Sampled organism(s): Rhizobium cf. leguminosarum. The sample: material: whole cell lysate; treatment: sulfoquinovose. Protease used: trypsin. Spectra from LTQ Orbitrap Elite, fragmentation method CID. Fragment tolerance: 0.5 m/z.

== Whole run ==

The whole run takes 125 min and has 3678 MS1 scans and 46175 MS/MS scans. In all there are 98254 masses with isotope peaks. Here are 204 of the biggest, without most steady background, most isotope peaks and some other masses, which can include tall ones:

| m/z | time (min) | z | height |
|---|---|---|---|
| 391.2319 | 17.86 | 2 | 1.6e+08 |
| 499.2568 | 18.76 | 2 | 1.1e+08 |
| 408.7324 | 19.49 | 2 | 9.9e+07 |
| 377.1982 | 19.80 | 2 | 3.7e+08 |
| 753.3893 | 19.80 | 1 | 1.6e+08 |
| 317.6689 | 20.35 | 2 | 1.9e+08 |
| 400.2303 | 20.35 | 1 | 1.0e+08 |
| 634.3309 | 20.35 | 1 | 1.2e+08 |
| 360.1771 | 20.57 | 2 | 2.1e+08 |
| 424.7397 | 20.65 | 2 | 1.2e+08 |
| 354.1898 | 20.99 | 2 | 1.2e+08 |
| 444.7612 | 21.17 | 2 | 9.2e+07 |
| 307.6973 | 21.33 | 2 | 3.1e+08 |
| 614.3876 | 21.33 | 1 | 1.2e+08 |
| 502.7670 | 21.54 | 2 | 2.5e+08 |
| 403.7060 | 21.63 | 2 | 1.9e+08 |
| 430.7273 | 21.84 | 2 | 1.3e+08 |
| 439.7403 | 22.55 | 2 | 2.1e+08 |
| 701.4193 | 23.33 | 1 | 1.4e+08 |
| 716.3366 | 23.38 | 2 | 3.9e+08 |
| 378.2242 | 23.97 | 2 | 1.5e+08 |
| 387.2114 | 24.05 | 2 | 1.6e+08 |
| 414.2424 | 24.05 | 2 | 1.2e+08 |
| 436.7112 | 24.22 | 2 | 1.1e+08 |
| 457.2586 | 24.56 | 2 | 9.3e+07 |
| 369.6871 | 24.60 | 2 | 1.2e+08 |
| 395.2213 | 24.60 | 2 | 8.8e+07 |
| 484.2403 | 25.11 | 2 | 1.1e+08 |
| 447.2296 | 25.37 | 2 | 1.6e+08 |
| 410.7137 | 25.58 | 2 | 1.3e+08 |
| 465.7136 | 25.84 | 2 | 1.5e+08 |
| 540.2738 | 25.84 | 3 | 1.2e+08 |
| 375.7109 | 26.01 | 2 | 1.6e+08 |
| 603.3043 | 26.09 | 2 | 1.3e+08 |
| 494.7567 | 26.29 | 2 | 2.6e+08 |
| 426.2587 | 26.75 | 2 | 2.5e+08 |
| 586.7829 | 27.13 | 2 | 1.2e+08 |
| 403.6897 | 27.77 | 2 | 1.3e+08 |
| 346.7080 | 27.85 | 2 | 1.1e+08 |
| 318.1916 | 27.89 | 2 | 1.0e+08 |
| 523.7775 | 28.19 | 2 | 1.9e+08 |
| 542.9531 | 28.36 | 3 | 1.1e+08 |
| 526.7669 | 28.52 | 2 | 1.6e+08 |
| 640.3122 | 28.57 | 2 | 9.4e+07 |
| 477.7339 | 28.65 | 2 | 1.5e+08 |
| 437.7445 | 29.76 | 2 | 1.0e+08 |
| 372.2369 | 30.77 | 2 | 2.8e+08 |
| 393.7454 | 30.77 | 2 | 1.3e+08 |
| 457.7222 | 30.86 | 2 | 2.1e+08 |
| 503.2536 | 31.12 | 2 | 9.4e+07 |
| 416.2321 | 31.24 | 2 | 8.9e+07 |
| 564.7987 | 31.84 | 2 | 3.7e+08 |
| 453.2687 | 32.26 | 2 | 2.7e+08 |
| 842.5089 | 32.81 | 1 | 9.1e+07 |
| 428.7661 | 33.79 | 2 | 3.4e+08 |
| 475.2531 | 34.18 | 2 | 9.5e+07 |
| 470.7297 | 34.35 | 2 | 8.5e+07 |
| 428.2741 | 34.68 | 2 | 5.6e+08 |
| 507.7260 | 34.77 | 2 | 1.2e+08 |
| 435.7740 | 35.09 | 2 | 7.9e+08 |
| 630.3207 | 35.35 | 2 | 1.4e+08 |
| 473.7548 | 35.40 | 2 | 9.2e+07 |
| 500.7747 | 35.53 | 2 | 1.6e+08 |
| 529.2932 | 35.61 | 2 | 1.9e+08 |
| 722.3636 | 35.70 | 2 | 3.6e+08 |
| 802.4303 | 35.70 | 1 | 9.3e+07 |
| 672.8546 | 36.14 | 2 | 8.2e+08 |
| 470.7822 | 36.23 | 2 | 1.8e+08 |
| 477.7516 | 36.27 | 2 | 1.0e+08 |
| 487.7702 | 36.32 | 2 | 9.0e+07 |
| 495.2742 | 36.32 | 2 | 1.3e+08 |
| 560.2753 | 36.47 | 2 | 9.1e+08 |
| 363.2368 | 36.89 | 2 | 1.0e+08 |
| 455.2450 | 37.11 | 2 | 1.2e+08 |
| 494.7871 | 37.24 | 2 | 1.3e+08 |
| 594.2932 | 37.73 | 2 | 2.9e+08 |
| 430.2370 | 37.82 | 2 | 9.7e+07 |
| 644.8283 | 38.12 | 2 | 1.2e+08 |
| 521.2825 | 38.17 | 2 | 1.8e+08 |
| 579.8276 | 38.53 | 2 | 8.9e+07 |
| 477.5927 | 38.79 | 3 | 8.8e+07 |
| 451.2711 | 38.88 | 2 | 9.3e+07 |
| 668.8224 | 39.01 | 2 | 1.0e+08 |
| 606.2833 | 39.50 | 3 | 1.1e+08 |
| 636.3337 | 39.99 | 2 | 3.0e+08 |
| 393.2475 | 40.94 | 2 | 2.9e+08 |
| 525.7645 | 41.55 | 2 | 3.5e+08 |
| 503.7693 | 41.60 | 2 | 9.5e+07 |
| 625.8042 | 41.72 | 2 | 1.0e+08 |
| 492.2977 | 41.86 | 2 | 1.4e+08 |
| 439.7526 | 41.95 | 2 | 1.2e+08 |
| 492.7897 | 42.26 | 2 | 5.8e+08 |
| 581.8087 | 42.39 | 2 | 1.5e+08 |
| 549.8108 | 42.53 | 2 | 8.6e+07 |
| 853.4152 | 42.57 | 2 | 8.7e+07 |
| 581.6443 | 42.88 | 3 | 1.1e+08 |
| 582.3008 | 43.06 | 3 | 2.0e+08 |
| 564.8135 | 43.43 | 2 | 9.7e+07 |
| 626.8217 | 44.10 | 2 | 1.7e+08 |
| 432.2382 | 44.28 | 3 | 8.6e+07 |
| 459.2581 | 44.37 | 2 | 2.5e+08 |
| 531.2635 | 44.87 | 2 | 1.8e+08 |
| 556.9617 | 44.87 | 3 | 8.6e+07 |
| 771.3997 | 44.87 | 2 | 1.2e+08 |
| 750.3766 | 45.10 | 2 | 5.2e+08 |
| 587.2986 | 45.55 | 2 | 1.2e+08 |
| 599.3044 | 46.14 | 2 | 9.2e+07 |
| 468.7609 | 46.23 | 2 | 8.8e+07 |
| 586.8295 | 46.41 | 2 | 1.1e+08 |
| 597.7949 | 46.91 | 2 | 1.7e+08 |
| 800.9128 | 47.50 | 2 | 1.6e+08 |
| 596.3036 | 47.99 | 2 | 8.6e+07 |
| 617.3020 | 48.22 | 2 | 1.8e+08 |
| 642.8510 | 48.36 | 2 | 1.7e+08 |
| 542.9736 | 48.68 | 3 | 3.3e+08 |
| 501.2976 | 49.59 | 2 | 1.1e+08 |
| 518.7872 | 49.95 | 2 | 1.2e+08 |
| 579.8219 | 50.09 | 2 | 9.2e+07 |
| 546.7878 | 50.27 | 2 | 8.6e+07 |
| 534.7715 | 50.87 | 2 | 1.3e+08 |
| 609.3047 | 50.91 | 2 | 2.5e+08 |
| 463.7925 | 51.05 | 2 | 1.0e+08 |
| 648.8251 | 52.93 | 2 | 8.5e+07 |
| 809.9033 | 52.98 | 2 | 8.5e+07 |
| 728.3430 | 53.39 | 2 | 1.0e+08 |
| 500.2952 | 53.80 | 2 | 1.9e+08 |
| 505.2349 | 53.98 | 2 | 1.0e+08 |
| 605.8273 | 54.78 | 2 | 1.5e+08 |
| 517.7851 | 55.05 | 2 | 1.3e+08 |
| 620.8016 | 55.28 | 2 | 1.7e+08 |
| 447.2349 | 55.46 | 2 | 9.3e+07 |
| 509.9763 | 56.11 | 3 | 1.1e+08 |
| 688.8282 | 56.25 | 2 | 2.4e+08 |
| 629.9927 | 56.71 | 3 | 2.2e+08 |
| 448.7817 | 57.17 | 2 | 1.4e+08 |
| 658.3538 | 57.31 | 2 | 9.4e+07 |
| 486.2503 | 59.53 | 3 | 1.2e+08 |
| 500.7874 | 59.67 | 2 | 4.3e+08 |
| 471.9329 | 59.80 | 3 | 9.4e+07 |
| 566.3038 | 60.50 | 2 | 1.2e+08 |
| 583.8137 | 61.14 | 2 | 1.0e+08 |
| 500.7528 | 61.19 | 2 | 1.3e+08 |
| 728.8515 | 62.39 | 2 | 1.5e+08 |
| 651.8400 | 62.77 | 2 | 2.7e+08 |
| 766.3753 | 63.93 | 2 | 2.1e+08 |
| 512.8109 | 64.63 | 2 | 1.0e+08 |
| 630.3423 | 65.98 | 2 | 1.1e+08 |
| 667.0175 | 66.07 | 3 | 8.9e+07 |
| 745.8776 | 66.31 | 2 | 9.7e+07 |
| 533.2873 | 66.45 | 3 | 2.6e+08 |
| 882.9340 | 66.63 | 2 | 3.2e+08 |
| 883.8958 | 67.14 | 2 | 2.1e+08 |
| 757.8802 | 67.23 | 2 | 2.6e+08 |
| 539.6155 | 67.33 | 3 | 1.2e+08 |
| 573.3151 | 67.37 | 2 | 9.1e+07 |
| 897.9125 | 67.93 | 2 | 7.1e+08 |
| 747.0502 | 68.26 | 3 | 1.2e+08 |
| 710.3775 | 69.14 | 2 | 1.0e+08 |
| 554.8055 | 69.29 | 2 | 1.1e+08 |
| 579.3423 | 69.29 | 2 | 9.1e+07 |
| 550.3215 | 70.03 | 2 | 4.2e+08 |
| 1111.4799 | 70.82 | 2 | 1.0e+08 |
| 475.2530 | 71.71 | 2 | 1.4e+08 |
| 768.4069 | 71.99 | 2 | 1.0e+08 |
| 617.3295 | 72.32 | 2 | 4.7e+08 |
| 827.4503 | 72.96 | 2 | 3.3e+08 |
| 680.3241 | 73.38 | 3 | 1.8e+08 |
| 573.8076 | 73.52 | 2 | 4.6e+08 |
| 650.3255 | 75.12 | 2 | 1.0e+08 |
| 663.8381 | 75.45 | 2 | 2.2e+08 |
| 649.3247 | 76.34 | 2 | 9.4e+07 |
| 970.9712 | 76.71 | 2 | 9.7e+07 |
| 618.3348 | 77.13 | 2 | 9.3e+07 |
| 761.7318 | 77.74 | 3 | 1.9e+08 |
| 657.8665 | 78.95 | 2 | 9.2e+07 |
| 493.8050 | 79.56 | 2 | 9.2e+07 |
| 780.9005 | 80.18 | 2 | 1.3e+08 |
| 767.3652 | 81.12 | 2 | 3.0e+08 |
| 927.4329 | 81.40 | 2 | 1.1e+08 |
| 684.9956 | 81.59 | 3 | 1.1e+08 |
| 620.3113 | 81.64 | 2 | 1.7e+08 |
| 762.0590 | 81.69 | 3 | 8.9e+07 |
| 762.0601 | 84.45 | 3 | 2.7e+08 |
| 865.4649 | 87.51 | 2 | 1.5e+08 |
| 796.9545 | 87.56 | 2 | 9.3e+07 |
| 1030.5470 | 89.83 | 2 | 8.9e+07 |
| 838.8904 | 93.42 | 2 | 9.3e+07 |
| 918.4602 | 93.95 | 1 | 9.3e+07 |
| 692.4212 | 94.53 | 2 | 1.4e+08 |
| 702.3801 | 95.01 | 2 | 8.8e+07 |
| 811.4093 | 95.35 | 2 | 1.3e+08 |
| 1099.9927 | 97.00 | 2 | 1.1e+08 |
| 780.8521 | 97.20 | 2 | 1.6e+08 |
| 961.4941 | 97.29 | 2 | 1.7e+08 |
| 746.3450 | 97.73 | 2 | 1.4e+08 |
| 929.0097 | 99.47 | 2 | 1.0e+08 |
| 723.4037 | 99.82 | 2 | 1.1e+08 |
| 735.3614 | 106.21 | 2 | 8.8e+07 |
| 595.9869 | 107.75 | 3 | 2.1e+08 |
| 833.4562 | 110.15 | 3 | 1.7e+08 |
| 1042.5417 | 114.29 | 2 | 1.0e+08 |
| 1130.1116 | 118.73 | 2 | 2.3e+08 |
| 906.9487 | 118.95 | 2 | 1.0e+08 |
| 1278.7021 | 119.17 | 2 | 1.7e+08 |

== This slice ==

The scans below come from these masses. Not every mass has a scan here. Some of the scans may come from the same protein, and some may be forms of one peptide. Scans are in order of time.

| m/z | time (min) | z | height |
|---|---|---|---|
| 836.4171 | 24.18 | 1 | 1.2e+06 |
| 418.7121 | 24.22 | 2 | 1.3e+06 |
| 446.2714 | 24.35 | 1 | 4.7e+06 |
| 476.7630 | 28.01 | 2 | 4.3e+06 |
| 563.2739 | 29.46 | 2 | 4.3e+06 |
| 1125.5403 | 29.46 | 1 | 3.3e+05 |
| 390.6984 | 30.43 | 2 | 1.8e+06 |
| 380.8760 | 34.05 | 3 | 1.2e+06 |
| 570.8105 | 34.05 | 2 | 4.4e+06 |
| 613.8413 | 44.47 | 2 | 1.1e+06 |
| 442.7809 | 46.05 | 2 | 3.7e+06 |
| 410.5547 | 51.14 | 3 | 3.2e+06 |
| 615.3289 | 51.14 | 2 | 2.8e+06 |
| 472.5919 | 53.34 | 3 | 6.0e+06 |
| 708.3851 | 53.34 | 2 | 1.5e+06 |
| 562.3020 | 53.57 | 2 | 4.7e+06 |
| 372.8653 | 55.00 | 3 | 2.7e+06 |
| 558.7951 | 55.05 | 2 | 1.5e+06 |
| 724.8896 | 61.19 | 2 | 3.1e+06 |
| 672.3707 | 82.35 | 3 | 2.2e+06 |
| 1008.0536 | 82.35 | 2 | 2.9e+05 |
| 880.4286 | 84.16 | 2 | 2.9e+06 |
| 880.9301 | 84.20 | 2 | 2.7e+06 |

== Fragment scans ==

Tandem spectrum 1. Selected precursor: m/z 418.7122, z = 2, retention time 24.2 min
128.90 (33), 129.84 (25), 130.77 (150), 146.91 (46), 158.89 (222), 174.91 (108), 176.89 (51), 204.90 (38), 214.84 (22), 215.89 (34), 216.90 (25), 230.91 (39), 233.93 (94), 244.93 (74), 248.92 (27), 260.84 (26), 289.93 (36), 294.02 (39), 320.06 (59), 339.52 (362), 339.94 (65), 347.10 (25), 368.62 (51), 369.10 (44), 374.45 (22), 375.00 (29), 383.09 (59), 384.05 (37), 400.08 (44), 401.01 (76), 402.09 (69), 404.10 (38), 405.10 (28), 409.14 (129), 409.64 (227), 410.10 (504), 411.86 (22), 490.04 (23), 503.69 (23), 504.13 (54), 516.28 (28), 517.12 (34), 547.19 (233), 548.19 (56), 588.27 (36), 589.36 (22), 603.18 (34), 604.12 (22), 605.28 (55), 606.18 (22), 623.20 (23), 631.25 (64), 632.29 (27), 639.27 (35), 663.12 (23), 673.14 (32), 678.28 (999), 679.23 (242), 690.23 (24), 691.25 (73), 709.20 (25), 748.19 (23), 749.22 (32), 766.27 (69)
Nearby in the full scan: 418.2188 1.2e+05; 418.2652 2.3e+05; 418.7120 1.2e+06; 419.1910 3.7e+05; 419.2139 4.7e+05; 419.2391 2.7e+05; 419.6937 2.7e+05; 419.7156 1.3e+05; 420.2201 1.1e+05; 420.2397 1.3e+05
Peak labels:
* 146.91 = y1 +K
* 233.93 = y2 +S
* 347.10 = y3 +L
* 547.19 = y5 +EA
* 678.28 = y6 +M
* 339.52 = y6(2+)
* 749.22 = y7 +A
* 158.89 = b2 +SA
* 289.93 = b3 +M
* 490.04 = b5 +EA
* 603.18 = b6 +L
* 690.23 = b7 +S
* 130.77 = a2
* 409.64 = p-H2O(2+)
* 548.19 = y5 M+1
* 679.23 = y6 M+1
Putative IDs:
  SAMEALSK - confident
Source protein: Glycine--tRNA ligase beta subunit (glyS, A0A7Y2RAB5, Rhizobium laguerreae)

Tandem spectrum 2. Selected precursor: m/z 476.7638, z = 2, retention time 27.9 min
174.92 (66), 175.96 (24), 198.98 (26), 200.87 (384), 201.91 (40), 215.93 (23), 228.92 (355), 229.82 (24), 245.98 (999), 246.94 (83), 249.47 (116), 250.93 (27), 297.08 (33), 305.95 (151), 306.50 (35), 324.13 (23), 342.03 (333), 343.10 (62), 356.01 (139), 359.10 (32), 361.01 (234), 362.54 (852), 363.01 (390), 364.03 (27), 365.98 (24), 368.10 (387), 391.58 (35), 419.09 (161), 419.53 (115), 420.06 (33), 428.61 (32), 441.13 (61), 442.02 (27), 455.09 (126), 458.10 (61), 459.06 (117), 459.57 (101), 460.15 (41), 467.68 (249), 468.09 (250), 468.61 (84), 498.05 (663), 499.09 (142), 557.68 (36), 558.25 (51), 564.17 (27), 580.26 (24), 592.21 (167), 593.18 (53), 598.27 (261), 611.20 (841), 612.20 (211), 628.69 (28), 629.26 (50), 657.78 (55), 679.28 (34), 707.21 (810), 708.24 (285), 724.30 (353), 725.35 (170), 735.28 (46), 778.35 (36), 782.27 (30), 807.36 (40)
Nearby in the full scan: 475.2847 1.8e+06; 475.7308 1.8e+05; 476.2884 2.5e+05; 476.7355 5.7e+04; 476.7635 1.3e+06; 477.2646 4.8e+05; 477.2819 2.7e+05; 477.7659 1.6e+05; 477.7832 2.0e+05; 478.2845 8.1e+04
Peak labels:
* 174.92 = y1 +R
* 245.98 = y2 +A
* 361.01 = y3 +D
* 498.05 = y4 +H
* 249.47 = y4(2+)
* 611.20 = y5 +L
* 305.95 = y5(2+)
* 724.30 = y6 +I
* 362.54 = y6(2+)
* 419.09 = y7(2+) +I
* 228.92 = b2 +DI
* 342.03 = b3 +I
* 455.09 = b4 +L
* 592.21 = b5 +H
* 707.21 = b6 +D
* 778.35 = b7 +A
* 324.13 = b3-H2O
* 200.87 = a2
* 564.17 = a5
* 467.68 = p-H2O(2+)
* 499.09 = y4 M+1
* 612.20 = y5 M+1
* 708.24 = b6 M+1
* 725.35 = y6 M+1
Putative IDs:
  DIILHDAR - confident
Source protein: Glycine--tRNA ligase beta subunit (glyS, A0A7Y2RAB5, Rhizobium laguerreae)

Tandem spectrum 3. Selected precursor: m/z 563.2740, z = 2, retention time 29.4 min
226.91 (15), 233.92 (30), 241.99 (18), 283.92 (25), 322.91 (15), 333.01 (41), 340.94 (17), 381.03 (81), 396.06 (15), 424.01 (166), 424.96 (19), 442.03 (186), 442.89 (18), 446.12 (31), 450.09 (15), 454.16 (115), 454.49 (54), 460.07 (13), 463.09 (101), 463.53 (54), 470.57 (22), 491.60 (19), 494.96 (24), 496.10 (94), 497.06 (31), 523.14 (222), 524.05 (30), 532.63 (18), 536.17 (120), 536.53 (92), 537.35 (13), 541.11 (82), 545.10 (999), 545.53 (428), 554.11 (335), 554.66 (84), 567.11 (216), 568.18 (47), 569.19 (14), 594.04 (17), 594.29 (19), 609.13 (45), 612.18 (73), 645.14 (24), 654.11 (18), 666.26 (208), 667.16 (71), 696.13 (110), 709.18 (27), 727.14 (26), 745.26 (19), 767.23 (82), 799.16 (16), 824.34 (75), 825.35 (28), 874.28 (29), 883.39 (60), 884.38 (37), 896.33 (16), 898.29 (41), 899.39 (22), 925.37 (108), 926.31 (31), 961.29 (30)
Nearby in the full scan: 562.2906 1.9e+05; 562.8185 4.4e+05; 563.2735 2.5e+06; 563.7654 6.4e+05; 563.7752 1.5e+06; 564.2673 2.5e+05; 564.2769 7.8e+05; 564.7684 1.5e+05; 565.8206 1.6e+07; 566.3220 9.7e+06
Peak labels:
* 233.92 = y2 +SK
* 381.03 = y3 +F
* 496.10 = y4 +D
* 567.11 = y5 +A
* 666.26 = y6 +V
* 767.23 = y7 +T
* 824.34 = y8 +G
* 925.37 = y9 +T
* 463.09 = y9(2+)
* 460.07 = b5
* 745.26 = b8 +VAD
* 454.16 = y9-H2O(2+)
* 442.03 = b5-H2O
* 541.11 = b6-H2O
* 612.18 = b7-H2O
* 727.14 = b8-H2O
* 874.28 = b9-H2O
* 961.29 = b10-H2O
* 554.11 = p-H2O(2+)
* 442.89 = b5-H2O M+1
* 497.06 = y4 M+1
* 568.18 = y5 M+1
* 667.16 = y6 M+1
* 825.35 = y8 M+1
* 926.31 = y9 M+1
Putative IDs:
  EATGTVADFSK - confident
Source protein: Glycine--tRNA ligase beta subunit (glyS, A0A7Y2RAB5, Rhizobium laguerreae)

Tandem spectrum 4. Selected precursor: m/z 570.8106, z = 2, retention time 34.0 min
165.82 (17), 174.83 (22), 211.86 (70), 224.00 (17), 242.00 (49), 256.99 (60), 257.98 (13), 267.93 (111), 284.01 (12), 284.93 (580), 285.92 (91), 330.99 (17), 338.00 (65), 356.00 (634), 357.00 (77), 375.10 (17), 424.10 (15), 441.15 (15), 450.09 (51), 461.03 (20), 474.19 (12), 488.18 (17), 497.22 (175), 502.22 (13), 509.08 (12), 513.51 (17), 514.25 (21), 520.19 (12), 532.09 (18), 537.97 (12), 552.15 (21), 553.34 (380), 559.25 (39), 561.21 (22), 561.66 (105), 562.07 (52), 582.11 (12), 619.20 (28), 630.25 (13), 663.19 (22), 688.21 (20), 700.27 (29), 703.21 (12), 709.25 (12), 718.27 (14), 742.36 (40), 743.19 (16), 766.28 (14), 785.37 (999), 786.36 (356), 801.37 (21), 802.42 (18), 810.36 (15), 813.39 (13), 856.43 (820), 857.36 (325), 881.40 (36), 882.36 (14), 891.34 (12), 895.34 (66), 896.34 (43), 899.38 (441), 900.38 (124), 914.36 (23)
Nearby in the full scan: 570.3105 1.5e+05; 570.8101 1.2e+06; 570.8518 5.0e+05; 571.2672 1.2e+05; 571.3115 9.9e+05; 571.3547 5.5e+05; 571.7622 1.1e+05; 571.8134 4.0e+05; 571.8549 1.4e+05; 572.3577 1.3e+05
Peak labels:
* 559.25 = y5
* 688.21 = y6 +E
* 785.37 = y7 +P
* 856.43 = y8 +A
* 497.22 = y9(2+) +H
* 284.93 = b2 +FH
* 356.00 = b3 +A
* 267.93 = b2-NH3
* 338.00 = b3-H2O
* 561.66 = p-H2O(2+)
* 357.00 = b3 M+1
* 786.36 = y7 M+1
* 857.36 = y8 M+1
Putative IDs:
  FHAPEAITVR - confident
Source protein: Glycine--tRNA ligase beta subunit (glyS, A0A7Y2RAB5, Rhizobium laguerreae)

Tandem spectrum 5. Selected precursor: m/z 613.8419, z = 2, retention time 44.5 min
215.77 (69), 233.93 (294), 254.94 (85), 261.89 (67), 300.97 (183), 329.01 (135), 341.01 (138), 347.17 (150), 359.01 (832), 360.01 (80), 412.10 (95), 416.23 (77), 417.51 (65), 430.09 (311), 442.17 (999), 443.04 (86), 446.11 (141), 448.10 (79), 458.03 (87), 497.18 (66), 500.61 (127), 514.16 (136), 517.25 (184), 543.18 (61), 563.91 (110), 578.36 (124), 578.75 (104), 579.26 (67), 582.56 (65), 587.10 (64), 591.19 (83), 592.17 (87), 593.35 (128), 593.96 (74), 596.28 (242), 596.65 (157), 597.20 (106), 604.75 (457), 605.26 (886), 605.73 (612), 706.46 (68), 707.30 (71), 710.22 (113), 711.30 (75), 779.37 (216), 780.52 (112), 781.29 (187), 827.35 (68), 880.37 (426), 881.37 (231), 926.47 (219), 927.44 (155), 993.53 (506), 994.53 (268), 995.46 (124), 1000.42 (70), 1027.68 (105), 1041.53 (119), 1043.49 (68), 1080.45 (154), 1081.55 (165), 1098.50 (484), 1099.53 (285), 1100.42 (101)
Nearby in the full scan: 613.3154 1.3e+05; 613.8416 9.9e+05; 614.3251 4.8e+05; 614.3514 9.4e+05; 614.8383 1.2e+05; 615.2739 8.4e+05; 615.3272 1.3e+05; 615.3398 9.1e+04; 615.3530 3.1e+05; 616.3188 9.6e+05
Peak labels:
* 233.93 = y2 +SK
* 347.17 = y3 +I
* 446.11 = y4 +V
* 517.25 = y5 +A
* 779.37 = y7 +YV
* 926.47 = y8 +F
* 1041.53 = y9 +D
* 1098.50 = y10 +G
* 300.97 = b3 +KGD
* 448.10 = b4 +F
* 710.22 = b6 +YV
* 781.29 = b7 +A
* 880.37 = b8 +V
* 993.53 = b9 +I
* 497.18 = b9(2+)
* 1080.45 = b10 +S
* 430.09 = b4-H2O
* 604.75 = p-H2O(2+)
* 605.73 = p-NH3(2+)
* 780.52 = y7 M+1
* 881.37 = b8 M+1
* 927.44 = y8 M+1
* 994.53 = b9 M+1
* 1099.53 = y10 M+1
Putative IDs:
  KGDFYVAVISK - confident
Source protein: Glycine--tRNA ligase beta subunit (glyS, A0A7Y2RAB5, Rhizobium laguerreae)

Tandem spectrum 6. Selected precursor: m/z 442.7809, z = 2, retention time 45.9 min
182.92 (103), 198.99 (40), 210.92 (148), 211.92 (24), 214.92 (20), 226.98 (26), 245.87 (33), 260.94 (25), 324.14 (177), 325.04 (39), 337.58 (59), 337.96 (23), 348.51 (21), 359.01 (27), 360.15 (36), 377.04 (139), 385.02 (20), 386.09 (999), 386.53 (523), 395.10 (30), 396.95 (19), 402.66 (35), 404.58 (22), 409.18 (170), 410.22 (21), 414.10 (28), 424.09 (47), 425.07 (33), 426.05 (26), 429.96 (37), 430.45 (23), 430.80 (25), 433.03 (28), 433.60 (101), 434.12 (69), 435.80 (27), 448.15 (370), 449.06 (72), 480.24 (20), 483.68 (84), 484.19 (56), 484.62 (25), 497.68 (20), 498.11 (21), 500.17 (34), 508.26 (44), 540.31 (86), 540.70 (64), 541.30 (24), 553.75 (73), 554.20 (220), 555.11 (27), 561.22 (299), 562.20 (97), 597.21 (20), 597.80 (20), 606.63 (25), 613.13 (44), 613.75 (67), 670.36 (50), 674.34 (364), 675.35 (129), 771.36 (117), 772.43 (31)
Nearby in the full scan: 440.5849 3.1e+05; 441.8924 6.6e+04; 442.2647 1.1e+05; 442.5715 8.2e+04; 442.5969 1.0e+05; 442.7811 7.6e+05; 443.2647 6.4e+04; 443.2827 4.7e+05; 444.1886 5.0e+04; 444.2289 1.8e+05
Peak labels:
* 377.04 = y3 +TTR
* 448.15 = y4 +A
* 561.22 = y5 +L
* 674.34 = y6 +L
* 771.36 = y7 +P
* 386.09 = y7(2+)
* 210.92 = b2 +LP
* 324.14 = b3 +L
* 508.26 = b5 +LA
* 182.92 = a2
* 409.18 = a4
* 433.60 = p-H2O(2+)
* 449.06 = y4 M+1
* 562.20 = y5 M+1
* 675.35 = y6 M+1
* 772.43 = y7 M+1
Putative IDs:
  LPLLATTR - confident
Source protein: Glycine--tRNA ligase beta subunit (glyS, A0A7Y2RAB5, Rhizobium laguerreae)

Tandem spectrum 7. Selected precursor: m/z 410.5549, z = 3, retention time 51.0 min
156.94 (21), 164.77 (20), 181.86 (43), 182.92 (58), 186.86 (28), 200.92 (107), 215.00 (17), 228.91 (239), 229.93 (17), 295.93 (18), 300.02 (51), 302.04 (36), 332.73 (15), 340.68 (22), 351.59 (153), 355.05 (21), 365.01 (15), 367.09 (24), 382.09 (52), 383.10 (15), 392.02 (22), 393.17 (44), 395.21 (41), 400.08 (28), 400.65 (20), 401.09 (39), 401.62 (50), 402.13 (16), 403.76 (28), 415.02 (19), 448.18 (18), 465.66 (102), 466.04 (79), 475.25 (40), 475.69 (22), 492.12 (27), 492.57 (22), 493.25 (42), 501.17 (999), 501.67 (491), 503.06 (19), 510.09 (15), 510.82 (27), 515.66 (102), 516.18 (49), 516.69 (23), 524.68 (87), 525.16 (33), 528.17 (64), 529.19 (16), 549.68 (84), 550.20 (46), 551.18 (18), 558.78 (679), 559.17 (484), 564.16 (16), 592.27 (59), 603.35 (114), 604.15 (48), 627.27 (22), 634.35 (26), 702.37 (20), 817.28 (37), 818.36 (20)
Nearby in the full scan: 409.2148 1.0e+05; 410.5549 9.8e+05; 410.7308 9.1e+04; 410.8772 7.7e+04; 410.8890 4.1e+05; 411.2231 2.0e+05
Peak labels:
* 355.05 = y3 +HAK
* 603.35 = y5 +TF
* 302.04 = y5(2+)
* 702.37 = y6 +V
* 351.59 = y6(2+)
* 817.28 = y7 +D
* 465.66 = y8(2+) +L
* 501.17 = y9(2+) +A
* 558.78 = y10(2+) +D
* 228.91 = b2 +LD
* 300.02 = b3 +A
* 528.17 = b5 +LD
* 627.27 = b6 +V
* 549.68 = y10-H2O(2+)
* 395.21 = b4-H2O
* 200.92 = a2 or y2-NH3
* 529.19 = b5 M+1
* 604.15 = y5 M+1
* 818.36 = y7 M+1
Putative IDs:
  LDALDVTFHAK - confident
Source protein: Glycine--tRNA ligase beta subunit (glyS, A0A7Y2RAB5, Rhizobium laguerreae)

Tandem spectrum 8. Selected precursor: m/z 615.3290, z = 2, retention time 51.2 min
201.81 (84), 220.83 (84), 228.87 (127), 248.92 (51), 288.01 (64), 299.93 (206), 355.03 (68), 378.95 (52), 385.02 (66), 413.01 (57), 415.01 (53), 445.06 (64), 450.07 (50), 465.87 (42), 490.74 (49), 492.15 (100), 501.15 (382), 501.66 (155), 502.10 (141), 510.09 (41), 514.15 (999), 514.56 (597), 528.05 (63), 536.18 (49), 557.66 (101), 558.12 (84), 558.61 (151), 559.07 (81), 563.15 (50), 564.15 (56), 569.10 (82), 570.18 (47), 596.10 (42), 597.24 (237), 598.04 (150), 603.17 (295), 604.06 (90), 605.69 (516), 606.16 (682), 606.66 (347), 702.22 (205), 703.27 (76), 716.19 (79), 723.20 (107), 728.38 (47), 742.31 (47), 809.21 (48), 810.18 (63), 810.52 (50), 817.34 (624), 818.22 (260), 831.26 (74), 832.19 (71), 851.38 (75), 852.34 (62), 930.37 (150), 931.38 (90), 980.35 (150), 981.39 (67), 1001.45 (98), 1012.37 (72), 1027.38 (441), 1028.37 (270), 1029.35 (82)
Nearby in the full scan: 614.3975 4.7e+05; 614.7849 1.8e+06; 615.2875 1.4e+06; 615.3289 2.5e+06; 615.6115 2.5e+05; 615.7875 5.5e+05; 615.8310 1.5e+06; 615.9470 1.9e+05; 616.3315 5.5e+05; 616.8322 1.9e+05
The same neutral mass as scan 7, at another charge and at about the same time. The peaks in common include that scan's b3, b5, y3, y5, y6, y7, y9(2+) and y10(2+).
Peak labels:
* 355.03 = y3 +HAK
* 502.10 = y4 +F
* 603.17 = y5 +T
* 702.22 = y6 +V
* 817.34 = y7 +D
* 930.37 = y8 +L
* 1001.45 = y9 +A
* 501.15 = y9(2+)
* 558.61 = y10(2+) +D
* 228.87 = b2 +LD
* 299.93 = b3 +A
* 413.01 = b4 +L
* 528.05 = b5 +D
* 728.38 = b7 +VT
* 1012.37 = b9 +FH
* 492.15 = y9-H2O(2+)
* 510.09 = b5-H2O
* 385.02 = a4
* 606.16 = p-H2O(2+)
* 604.06 = y5 M+1
* 703.27 = y6 M+1
* 818.22 = y7 M+1
* 931.38 = y8 M+1
Putative IDs:
  LDALDVTFHAK - confident
Source protein: Glycine--tRNA ligase beta subunit (glyS, A0A7Y2RAB5, Rhizobium laguerreae)

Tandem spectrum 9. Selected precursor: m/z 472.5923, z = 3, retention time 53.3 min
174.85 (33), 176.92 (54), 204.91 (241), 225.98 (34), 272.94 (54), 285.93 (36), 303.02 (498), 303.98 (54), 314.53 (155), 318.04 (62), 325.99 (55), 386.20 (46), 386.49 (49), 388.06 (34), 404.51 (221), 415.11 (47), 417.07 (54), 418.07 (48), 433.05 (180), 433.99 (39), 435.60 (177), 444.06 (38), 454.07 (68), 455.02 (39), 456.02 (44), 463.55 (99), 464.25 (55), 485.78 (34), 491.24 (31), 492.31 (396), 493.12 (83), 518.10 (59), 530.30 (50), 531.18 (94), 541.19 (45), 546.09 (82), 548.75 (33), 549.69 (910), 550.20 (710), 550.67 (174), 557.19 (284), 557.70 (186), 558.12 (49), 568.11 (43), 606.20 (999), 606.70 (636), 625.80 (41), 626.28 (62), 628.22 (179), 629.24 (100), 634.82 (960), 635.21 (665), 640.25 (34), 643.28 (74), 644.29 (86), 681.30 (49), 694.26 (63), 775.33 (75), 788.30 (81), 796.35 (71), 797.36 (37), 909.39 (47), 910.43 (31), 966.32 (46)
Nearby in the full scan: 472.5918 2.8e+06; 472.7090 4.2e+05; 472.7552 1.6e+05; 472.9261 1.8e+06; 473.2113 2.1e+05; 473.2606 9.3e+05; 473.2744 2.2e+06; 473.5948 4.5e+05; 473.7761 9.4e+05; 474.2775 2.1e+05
Peak labels:
* 303.02 = y2 +QR
* 531.18 = y4 +LD
* 628.22 = y5 +P
* 314.53 = y5(2+)
* 435.60 = y7(2+) +NK
* 492.31 = y8(2+) +I
* 549.69 = y9(2+) +D
* 606.20 = y10(2+) +L
* 404.51 = y10(3+)
* 634.82 = y11(2+) +G
* 204.91 = b2 +FG
* 318.04 = b3 +L
* 433.05 = b4 +D
* 546.09 = b5 +I
* 788.30 = b7 +NK
* 557.19 = b10(2+) +PLD
* 415.11 = b4-H2O
* 176.92 = a2
* 433.99 = b4 M+1
Putative IDs:
  FGLDINKPLDQR - tentative
  FGLDLNKPLDQR - tentative
The I/L forms fit the peaks equally well.
Source protein: Glycine--tRNA ligase beta subunit (glyS, A0A7Y2RAB5, Rhizobium laguerreae)

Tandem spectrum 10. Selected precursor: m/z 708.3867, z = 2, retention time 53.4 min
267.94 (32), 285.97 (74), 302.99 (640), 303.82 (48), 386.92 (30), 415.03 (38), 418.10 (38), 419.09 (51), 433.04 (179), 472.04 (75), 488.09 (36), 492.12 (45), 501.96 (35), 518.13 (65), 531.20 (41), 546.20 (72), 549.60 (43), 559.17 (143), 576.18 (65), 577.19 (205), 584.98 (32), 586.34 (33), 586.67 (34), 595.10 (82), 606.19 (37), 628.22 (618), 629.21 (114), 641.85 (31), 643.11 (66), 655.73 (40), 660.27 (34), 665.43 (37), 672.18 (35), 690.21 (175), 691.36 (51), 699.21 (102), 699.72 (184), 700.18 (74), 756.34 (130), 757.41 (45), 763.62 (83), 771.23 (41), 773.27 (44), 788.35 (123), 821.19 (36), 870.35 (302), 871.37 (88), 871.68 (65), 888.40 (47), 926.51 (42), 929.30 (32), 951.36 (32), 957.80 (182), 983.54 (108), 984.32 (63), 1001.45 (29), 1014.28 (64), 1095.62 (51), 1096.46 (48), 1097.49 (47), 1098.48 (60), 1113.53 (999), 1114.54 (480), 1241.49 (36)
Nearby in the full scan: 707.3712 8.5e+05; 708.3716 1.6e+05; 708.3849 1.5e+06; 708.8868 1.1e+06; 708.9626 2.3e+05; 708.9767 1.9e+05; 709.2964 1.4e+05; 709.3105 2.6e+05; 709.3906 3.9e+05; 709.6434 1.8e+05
Peak labels:
* 302.99 = y2 +QR
* 418.10 = y3 +D
* 531.20 = y4 +L
* 628.22 = y5 +P
* 756.34 = y6 +K
* 870.35 = y7 +N
* 983.54 = y8 +I
* 1098.48 = y9 +D
* 433.04 = b4
* 546.20 = b5 +I
* 660.27 = b6 +N
* 788.35 = b7 +K
* 1113.53 = b10 +PLD
* 1241.49 = b11 +Q
* 285.97 = y2-NH3
* 415.03 = b4-H2O
* 771.23 = b7-NH3
* 518.13 = a5
* 699.21 = p-H2O(2+)
* 629.21 = y5 M+1
* 757.41 = y6 M+1
* 871.37 = y7 M+1
* 1114.54 = b10 M+1
Putative IDs:
  FGLDINKPLDQR - tentative
  FGLDLNKPLDQR - tentative
The I/L forms fit the peaks equally well.
Source protein: Glycine--tRNA ligase beta subunit (glyS, A0A7Y2RAB5, Rhizobium laguerreae)

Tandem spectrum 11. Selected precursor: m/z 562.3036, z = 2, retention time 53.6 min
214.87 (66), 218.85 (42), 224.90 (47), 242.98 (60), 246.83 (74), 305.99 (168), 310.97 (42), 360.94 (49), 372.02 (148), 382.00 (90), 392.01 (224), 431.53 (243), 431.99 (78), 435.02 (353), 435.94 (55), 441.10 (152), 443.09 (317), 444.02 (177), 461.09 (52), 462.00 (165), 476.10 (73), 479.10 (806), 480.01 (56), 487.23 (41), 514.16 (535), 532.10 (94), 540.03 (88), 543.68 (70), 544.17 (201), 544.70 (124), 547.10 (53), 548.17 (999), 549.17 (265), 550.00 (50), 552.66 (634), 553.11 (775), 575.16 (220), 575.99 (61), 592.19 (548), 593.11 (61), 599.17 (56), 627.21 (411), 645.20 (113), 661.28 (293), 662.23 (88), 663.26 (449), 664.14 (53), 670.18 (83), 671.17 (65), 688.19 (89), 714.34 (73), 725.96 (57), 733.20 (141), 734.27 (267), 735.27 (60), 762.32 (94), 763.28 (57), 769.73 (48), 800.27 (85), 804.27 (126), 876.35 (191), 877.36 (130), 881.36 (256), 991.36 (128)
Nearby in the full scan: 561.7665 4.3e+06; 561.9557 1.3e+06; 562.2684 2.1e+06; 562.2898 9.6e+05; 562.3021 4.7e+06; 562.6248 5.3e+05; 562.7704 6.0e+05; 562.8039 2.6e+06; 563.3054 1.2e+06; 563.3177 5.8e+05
Peak labels:
* 392.01 = y4
* 479.10 = y5 +S
* 592.19 = y6 +I
* 663.26 = y7 +A
* 734.27 = y8 +A
* 881.36 = y9 +F
* 441.10 = y9(2+)
* 242.98 = b2 +EL
* 532.10 = b5 +FAA
* 645.20 = b6 +I
* 575.16 = y6-NH3
* 372.02 = b3-H2O
* 443.09 = b4-H2O
* 514.16 = b5-H2O
* 627.21 = b6-H2O
* 714.34 = b7-H2O
* 553.11 = p-H2O(2+)
* 480.01 = y5 M+1
* 575.99 = y6-NH3 M+1
* 593.11 = y6 M+1
* 664.14 = y7 M+1
* 735.27 = y8 M+1
Putative IDs:
  ELFAAISSASK - confident
Source protein: Glycine--tRNA ligase beta subunit (glyS, A0A7Y2RAB5, Rhizobium laguerreae)

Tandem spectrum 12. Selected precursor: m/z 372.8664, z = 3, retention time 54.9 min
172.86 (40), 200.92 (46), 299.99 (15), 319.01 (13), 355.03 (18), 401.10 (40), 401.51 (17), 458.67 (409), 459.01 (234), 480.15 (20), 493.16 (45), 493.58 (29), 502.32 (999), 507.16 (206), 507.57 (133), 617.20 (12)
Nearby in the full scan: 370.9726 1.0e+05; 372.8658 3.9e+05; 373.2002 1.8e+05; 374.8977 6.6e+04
Peak labels:
* 617.20 = y4
* 401.10 = y6(2+) +AL
* 458.67 = y7(2+) +D
* 502.32 = y8(2+) +S
* 200.92 = b2 +LS
* 493.16 = y8-H2O(2+)
* 172.86 = a2
Putative IDs:
  LSDALHFWK - confident
Source protein: Glycine--tRNA ligase beta subunit (glyS, A0A7Y2RAB5, Rhizobium laguerreae)

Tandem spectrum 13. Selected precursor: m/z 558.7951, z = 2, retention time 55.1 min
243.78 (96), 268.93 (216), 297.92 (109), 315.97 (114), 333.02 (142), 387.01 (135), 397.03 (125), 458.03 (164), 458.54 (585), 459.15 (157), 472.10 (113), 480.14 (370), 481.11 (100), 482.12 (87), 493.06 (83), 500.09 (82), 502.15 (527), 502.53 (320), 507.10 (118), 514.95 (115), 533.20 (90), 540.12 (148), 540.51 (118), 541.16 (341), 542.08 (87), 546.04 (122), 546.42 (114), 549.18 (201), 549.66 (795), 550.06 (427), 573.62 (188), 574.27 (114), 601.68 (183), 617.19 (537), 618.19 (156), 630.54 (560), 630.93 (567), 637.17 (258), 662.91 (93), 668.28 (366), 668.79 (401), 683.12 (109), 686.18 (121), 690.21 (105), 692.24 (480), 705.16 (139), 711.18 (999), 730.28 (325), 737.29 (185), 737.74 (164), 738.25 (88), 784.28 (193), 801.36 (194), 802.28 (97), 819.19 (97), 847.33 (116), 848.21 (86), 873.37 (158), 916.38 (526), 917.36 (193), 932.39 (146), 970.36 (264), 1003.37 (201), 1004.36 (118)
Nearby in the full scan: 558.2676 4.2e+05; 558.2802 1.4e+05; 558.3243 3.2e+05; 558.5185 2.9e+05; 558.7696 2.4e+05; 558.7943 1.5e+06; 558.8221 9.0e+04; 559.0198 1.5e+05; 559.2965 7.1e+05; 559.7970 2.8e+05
Same neutral mass as scan 12, at another charge and at about the same time. Shared peaks include scan 12's y4, y7(2+) and y8(2+).
Peak labels:
* 333.02 = y2 +WK
* 480.14 = y3 +F
* 617.19 = y4 +H
* 730.28 = y5 +L
* 801.36 = y6 +A
* 916.38 = y7 +D
* 458.54 = y7(2+)
* 1003.37 = y8 +S
* 502.15 = y8(2+)
* 315.97 = b3 +LSD
* 387.01 = b4 +A
* 500.09 = b5 +L
* 637.17 = b6 +H
* 784.28 = b7 +F
* 970.36 = b8 +W
* 549.66 = p-H2O(2+)
* 481.11 = y3 M+1
* 618.19 = y4 M+1
* 802.28 = y6 M+1
* 917.36 = y7 M+1
* 1004.36 = y8 M+1
Putative IDs:
  LSDALHFWK - confident
Source protein: Glycine--tRNA ligase beta subunit (glyS, A0A7Y2RAB5, Rhizobium laguerreae)

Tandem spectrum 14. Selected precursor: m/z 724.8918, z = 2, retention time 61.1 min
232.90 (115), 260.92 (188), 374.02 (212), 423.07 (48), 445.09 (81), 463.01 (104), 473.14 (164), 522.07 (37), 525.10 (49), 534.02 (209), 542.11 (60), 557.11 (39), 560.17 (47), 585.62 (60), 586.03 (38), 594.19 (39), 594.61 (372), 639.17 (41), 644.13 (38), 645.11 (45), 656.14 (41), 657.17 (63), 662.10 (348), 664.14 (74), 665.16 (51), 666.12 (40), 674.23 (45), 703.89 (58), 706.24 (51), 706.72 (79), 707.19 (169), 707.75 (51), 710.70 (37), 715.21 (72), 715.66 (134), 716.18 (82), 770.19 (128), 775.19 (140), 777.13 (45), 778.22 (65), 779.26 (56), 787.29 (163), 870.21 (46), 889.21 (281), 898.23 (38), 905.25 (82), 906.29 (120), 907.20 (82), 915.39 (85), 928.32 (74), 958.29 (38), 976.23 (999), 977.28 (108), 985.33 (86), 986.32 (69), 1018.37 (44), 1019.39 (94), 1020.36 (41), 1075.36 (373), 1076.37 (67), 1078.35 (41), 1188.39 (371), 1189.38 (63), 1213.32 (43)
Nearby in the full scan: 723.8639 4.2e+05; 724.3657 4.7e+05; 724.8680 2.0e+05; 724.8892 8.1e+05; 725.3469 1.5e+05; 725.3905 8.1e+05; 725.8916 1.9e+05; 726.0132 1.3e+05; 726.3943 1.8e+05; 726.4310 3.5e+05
Peak labels:
* 463.01 = y5
* 534.02 = y6 +A
* 662.10 = y7 +Q
* 775.19 = y8 +I
* 889.21 = y9 +N
* 976.23 = y10 +S
* 1075.36 = y11 +V
* 1188.39 = y12 +L
* 594.61 = y12(2+)
* 374.02 = b3 +FIL
* 473.14 = b4 +V
* 560.17 = b5 +S
* 674.23 = b6 +N
* 787.29 = b7 +I
* 915.39 = b8 +Q
* 986.32 = b9 +A
* 644.13 = y7-H2O
* 645.11 = y7-NH3
* 958.29 = y10-H2O
* 542.11 = b5-H2O
* 656.14 = b6-H2O
* 657.17 = b6-NH3
* 770.19 = b7-NH3
* 898.23 = b8-NH3
* 232.90 = a2
* 260.92 = y3 or b2
* 445.09 = a4 or y9(2+)
* 715.66 = p-H2O(2+)
* 977.28 = y10 M+1
* 1076.37 = y11 M+1
* 1189.38 = y12 M+1
Putative IDs:
  FILVSNIQASDGGK - confident
Source protein: Glycine--tRNA ligase beta subunit (glyS, A0A7Y2RAB5, Rhizobium laguerreae)

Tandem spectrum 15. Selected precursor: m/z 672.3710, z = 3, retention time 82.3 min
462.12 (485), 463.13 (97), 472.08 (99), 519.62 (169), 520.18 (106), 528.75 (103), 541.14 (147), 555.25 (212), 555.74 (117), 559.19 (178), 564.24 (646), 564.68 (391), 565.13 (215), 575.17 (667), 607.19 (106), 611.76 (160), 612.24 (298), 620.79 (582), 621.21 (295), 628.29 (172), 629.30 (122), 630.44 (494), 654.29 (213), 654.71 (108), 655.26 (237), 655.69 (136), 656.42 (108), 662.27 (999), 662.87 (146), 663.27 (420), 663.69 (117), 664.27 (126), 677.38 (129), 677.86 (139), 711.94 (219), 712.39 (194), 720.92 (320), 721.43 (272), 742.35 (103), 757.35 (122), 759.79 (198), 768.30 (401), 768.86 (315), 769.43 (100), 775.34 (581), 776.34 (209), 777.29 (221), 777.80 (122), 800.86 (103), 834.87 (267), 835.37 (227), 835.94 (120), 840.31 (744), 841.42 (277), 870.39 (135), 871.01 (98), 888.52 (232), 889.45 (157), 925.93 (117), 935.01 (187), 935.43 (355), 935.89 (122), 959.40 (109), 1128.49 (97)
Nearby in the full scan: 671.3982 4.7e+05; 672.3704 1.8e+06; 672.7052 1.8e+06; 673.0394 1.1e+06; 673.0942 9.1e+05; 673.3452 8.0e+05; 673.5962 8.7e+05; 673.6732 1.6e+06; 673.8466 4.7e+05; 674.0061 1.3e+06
Peak labels:
* 462.12 = y4
* 575.17 = y5 +L
* 662.27 = y6 +S
* 775.34 = y7 +L
* 888.52 = y8 +L
* 959.40 = y9 +A
* 742.35 = b8
* 528.75 = b11(2+) +VSQ
* 564.24 = b12(2+) +A
* 620.79 = b13(2+) +L
* 677.86 = b14(2+) +L
* 720.92 = b15(2+) +S
* 777.29 = b16(2+) +L
* 834.87 = b17(2+) +D
* 935.43 = b19(2+) +AE
* 757.35 = y7-H2O
* 870.39 = b18(2+) or y8-H2O
* 463.13 = y4 M+1
* 776.34 = y7 M+1
* 889.45 = y8 M+1
Putative IDs:
  KGTVIADGVSQALLSLDAEK - confident
Source protein: Glycine--tRNA ligase beta subunit (glyS, A0A7Y2RAB5, Rhizobium laguerreae)

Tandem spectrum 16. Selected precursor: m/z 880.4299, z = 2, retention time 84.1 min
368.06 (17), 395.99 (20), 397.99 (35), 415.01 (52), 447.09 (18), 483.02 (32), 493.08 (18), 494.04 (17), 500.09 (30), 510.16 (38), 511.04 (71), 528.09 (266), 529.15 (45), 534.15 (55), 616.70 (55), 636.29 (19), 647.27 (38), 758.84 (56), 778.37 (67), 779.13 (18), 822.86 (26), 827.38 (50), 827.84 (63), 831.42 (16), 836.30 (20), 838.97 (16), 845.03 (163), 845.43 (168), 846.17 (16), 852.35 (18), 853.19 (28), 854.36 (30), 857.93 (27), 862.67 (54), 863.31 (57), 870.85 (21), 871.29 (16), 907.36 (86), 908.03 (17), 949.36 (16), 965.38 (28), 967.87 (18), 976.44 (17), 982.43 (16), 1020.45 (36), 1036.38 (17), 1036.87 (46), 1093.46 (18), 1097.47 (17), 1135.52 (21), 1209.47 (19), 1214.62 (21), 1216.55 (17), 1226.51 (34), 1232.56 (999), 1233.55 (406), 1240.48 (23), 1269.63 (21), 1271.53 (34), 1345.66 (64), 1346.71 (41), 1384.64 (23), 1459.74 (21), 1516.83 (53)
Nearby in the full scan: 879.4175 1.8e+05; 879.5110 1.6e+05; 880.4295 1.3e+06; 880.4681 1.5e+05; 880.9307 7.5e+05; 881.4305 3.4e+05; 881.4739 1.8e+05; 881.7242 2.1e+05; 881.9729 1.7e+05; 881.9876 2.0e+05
Peak labels:
* 534.15 = y6
* 647.27 = y7 +L
* 778.37 = y8 +M
* 907.36 = y9 +E
* 1020.45 = y10 +L
* 1135.52 = y11 +D
* 1232.56 = y12 +P
* 616.70 = y12(2+)
* 1345.66 = y13 +L
* 1459.74 = y14 +N
* 1516.83 = y15 +G
* 758.84 = y15(2+)
* 822.86 = y16(2+) +Q
* 415.01 = b4
* 528.09 = b5 +L
* 853.19 = b8 +PDL
* 1226.51 = b11 +EML
* 1384.64 = b13 +SA
* 1214.62 = y12-H2O
* 397.99 = b4-NH3
* 510.16 = b5-H2O
* 511.04 = b5-NH3
* 836.30 = b8-NH3
* 965.38 = b9-NH3
* 1209.47 = b11-NH3
* 500.09 = a5
* 529.15 = b5 M+1
* 1233.55 = y12 M+1
* 1346.71 = y13 M+1
Putative IDs:
  DQGNLPDLEMLSASAAK - confident
Source protein: Glycine--tRNA ligase beta subunit (glyS, A0A7Y2RAB5, Rhizobium laguerreae)

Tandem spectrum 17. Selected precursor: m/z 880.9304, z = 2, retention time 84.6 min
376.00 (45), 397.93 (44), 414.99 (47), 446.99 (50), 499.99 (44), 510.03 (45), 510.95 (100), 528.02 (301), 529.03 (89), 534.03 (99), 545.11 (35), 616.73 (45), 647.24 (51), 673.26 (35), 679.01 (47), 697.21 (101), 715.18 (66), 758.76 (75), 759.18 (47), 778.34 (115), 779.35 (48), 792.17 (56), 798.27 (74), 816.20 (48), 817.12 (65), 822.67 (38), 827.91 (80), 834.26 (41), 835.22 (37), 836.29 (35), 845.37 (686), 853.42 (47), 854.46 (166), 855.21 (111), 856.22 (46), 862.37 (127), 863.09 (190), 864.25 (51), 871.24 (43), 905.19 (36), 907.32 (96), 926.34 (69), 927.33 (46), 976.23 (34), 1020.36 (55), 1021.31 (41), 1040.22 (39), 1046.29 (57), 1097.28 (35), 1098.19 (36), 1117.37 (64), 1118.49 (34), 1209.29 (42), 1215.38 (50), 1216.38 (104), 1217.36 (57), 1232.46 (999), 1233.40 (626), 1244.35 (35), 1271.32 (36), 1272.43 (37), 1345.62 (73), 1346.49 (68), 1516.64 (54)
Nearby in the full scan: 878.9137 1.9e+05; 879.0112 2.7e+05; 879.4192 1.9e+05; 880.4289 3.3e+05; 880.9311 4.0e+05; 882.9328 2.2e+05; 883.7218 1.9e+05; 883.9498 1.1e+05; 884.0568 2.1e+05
Peak labels:
* 376.00 = y4
* 446.99 = y5 +A
* 534.03 = y6 +S
* 647.24 = y7 +L
* 778.34 = y8 +M
* 907.32 = y9 +E
* 1020.36 = y10 +L
* 1232.46 = y12 +PD
* 616.73 = y12(2+)
* 1345.62 = y13 +L
* 673.26 = y13(2+)
* 1516.64 = y15 +GN
* 758.76 = y15(2+)
* 414.99 = b4
* 528.02 = b5 +L
* 853.42 = b8 +PDL
* 1117.37 = y11-H2O
* 1215.38 = y12-NH3
* 397.93 = b4-NH3
* 510.03 = b5-H2O
* 510.95 = y10(2+) or b5-NH3
* 529.03 = b5 M+1
* 779.35 = y8 M+1
* 1021.31 = y10 M+1
* 1233.40 = y12 M+1
* 1346.49 = y13 M+1
Putative IDs:
  DQGNLPDLEMLSASAAK as its M+1 isotope - confident
Source protein: Glycine--tRNA ligase beta subunit (glyS, A0A7Y2RAB5, Rhizobium laguerreae)

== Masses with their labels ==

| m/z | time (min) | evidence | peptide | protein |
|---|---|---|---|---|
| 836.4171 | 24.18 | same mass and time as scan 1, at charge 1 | SAMEALSK | glyS |
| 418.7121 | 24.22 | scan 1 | SAMEALSK | glyS |
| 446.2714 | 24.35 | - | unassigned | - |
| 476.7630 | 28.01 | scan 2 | DIILHDAR | glyS |
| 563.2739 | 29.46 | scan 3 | EATGTVADFSK | glyS |
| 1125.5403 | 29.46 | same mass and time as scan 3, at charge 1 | EATGTVADFSK | glyS |
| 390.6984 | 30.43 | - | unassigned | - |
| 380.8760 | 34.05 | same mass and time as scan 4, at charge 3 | FHAPEAITVR | glyS |
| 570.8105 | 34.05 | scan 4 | FHAPEAITVR | glyS |
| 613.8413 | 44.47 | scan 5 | KGDFYVAVISK | glyS |
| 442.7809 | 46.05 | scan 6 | LPLLATTR | glyS |
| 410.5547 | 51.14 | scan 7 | LDALDVTFHAK | glyS |
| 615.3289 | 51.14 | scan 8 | LDALDVTFHAK | glyS |
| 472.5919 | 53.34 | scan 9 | FGLDINKPLDQR (I or L uncertain) | glyS |
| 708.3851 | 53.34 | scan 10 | FGLDINKPLDQR (I or L uncertain) | glyS |
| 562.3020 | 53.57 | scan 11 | ELFAAISSASK | glyS |
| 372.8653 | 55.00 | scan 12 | LSDALHFWK | glyS |
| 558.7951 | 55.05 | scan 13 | LSDALHFWK | glyS |
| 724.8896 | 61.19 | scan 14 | FILVSNIQASDGGK | glyS |
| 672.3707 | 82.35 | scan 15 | KGTVIADGVSQALLSLDAEK | glyS |
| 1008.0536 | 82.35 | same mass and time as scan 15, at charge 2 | KGTVIADGVSQALLSLDAEK | glyS |
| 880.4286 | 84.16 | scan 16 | DQGNLPDLEMLSASAAK | glyS |
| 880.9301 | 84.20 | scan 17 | DQGNLPDLEMLSASAAK as its M+1 isotope | glyS |

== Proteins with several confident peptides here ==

- Scans 1, 2, 3, 4, 5, 6, 7, 8, 9, 10, 11, 12, 13, 14, 15, 16 and 17: 13 peptides of Glycine--tRNA ligase beta subunit (glyS, A0A7Y2RAB5, Rhizobium laguerreae). These scans cover residues 105-115, 194-203, 226-233, 304-317, 331-339, 341-369, 373-383, 524-531, 607-637, 650-657 and 691-701 of its 704 residues.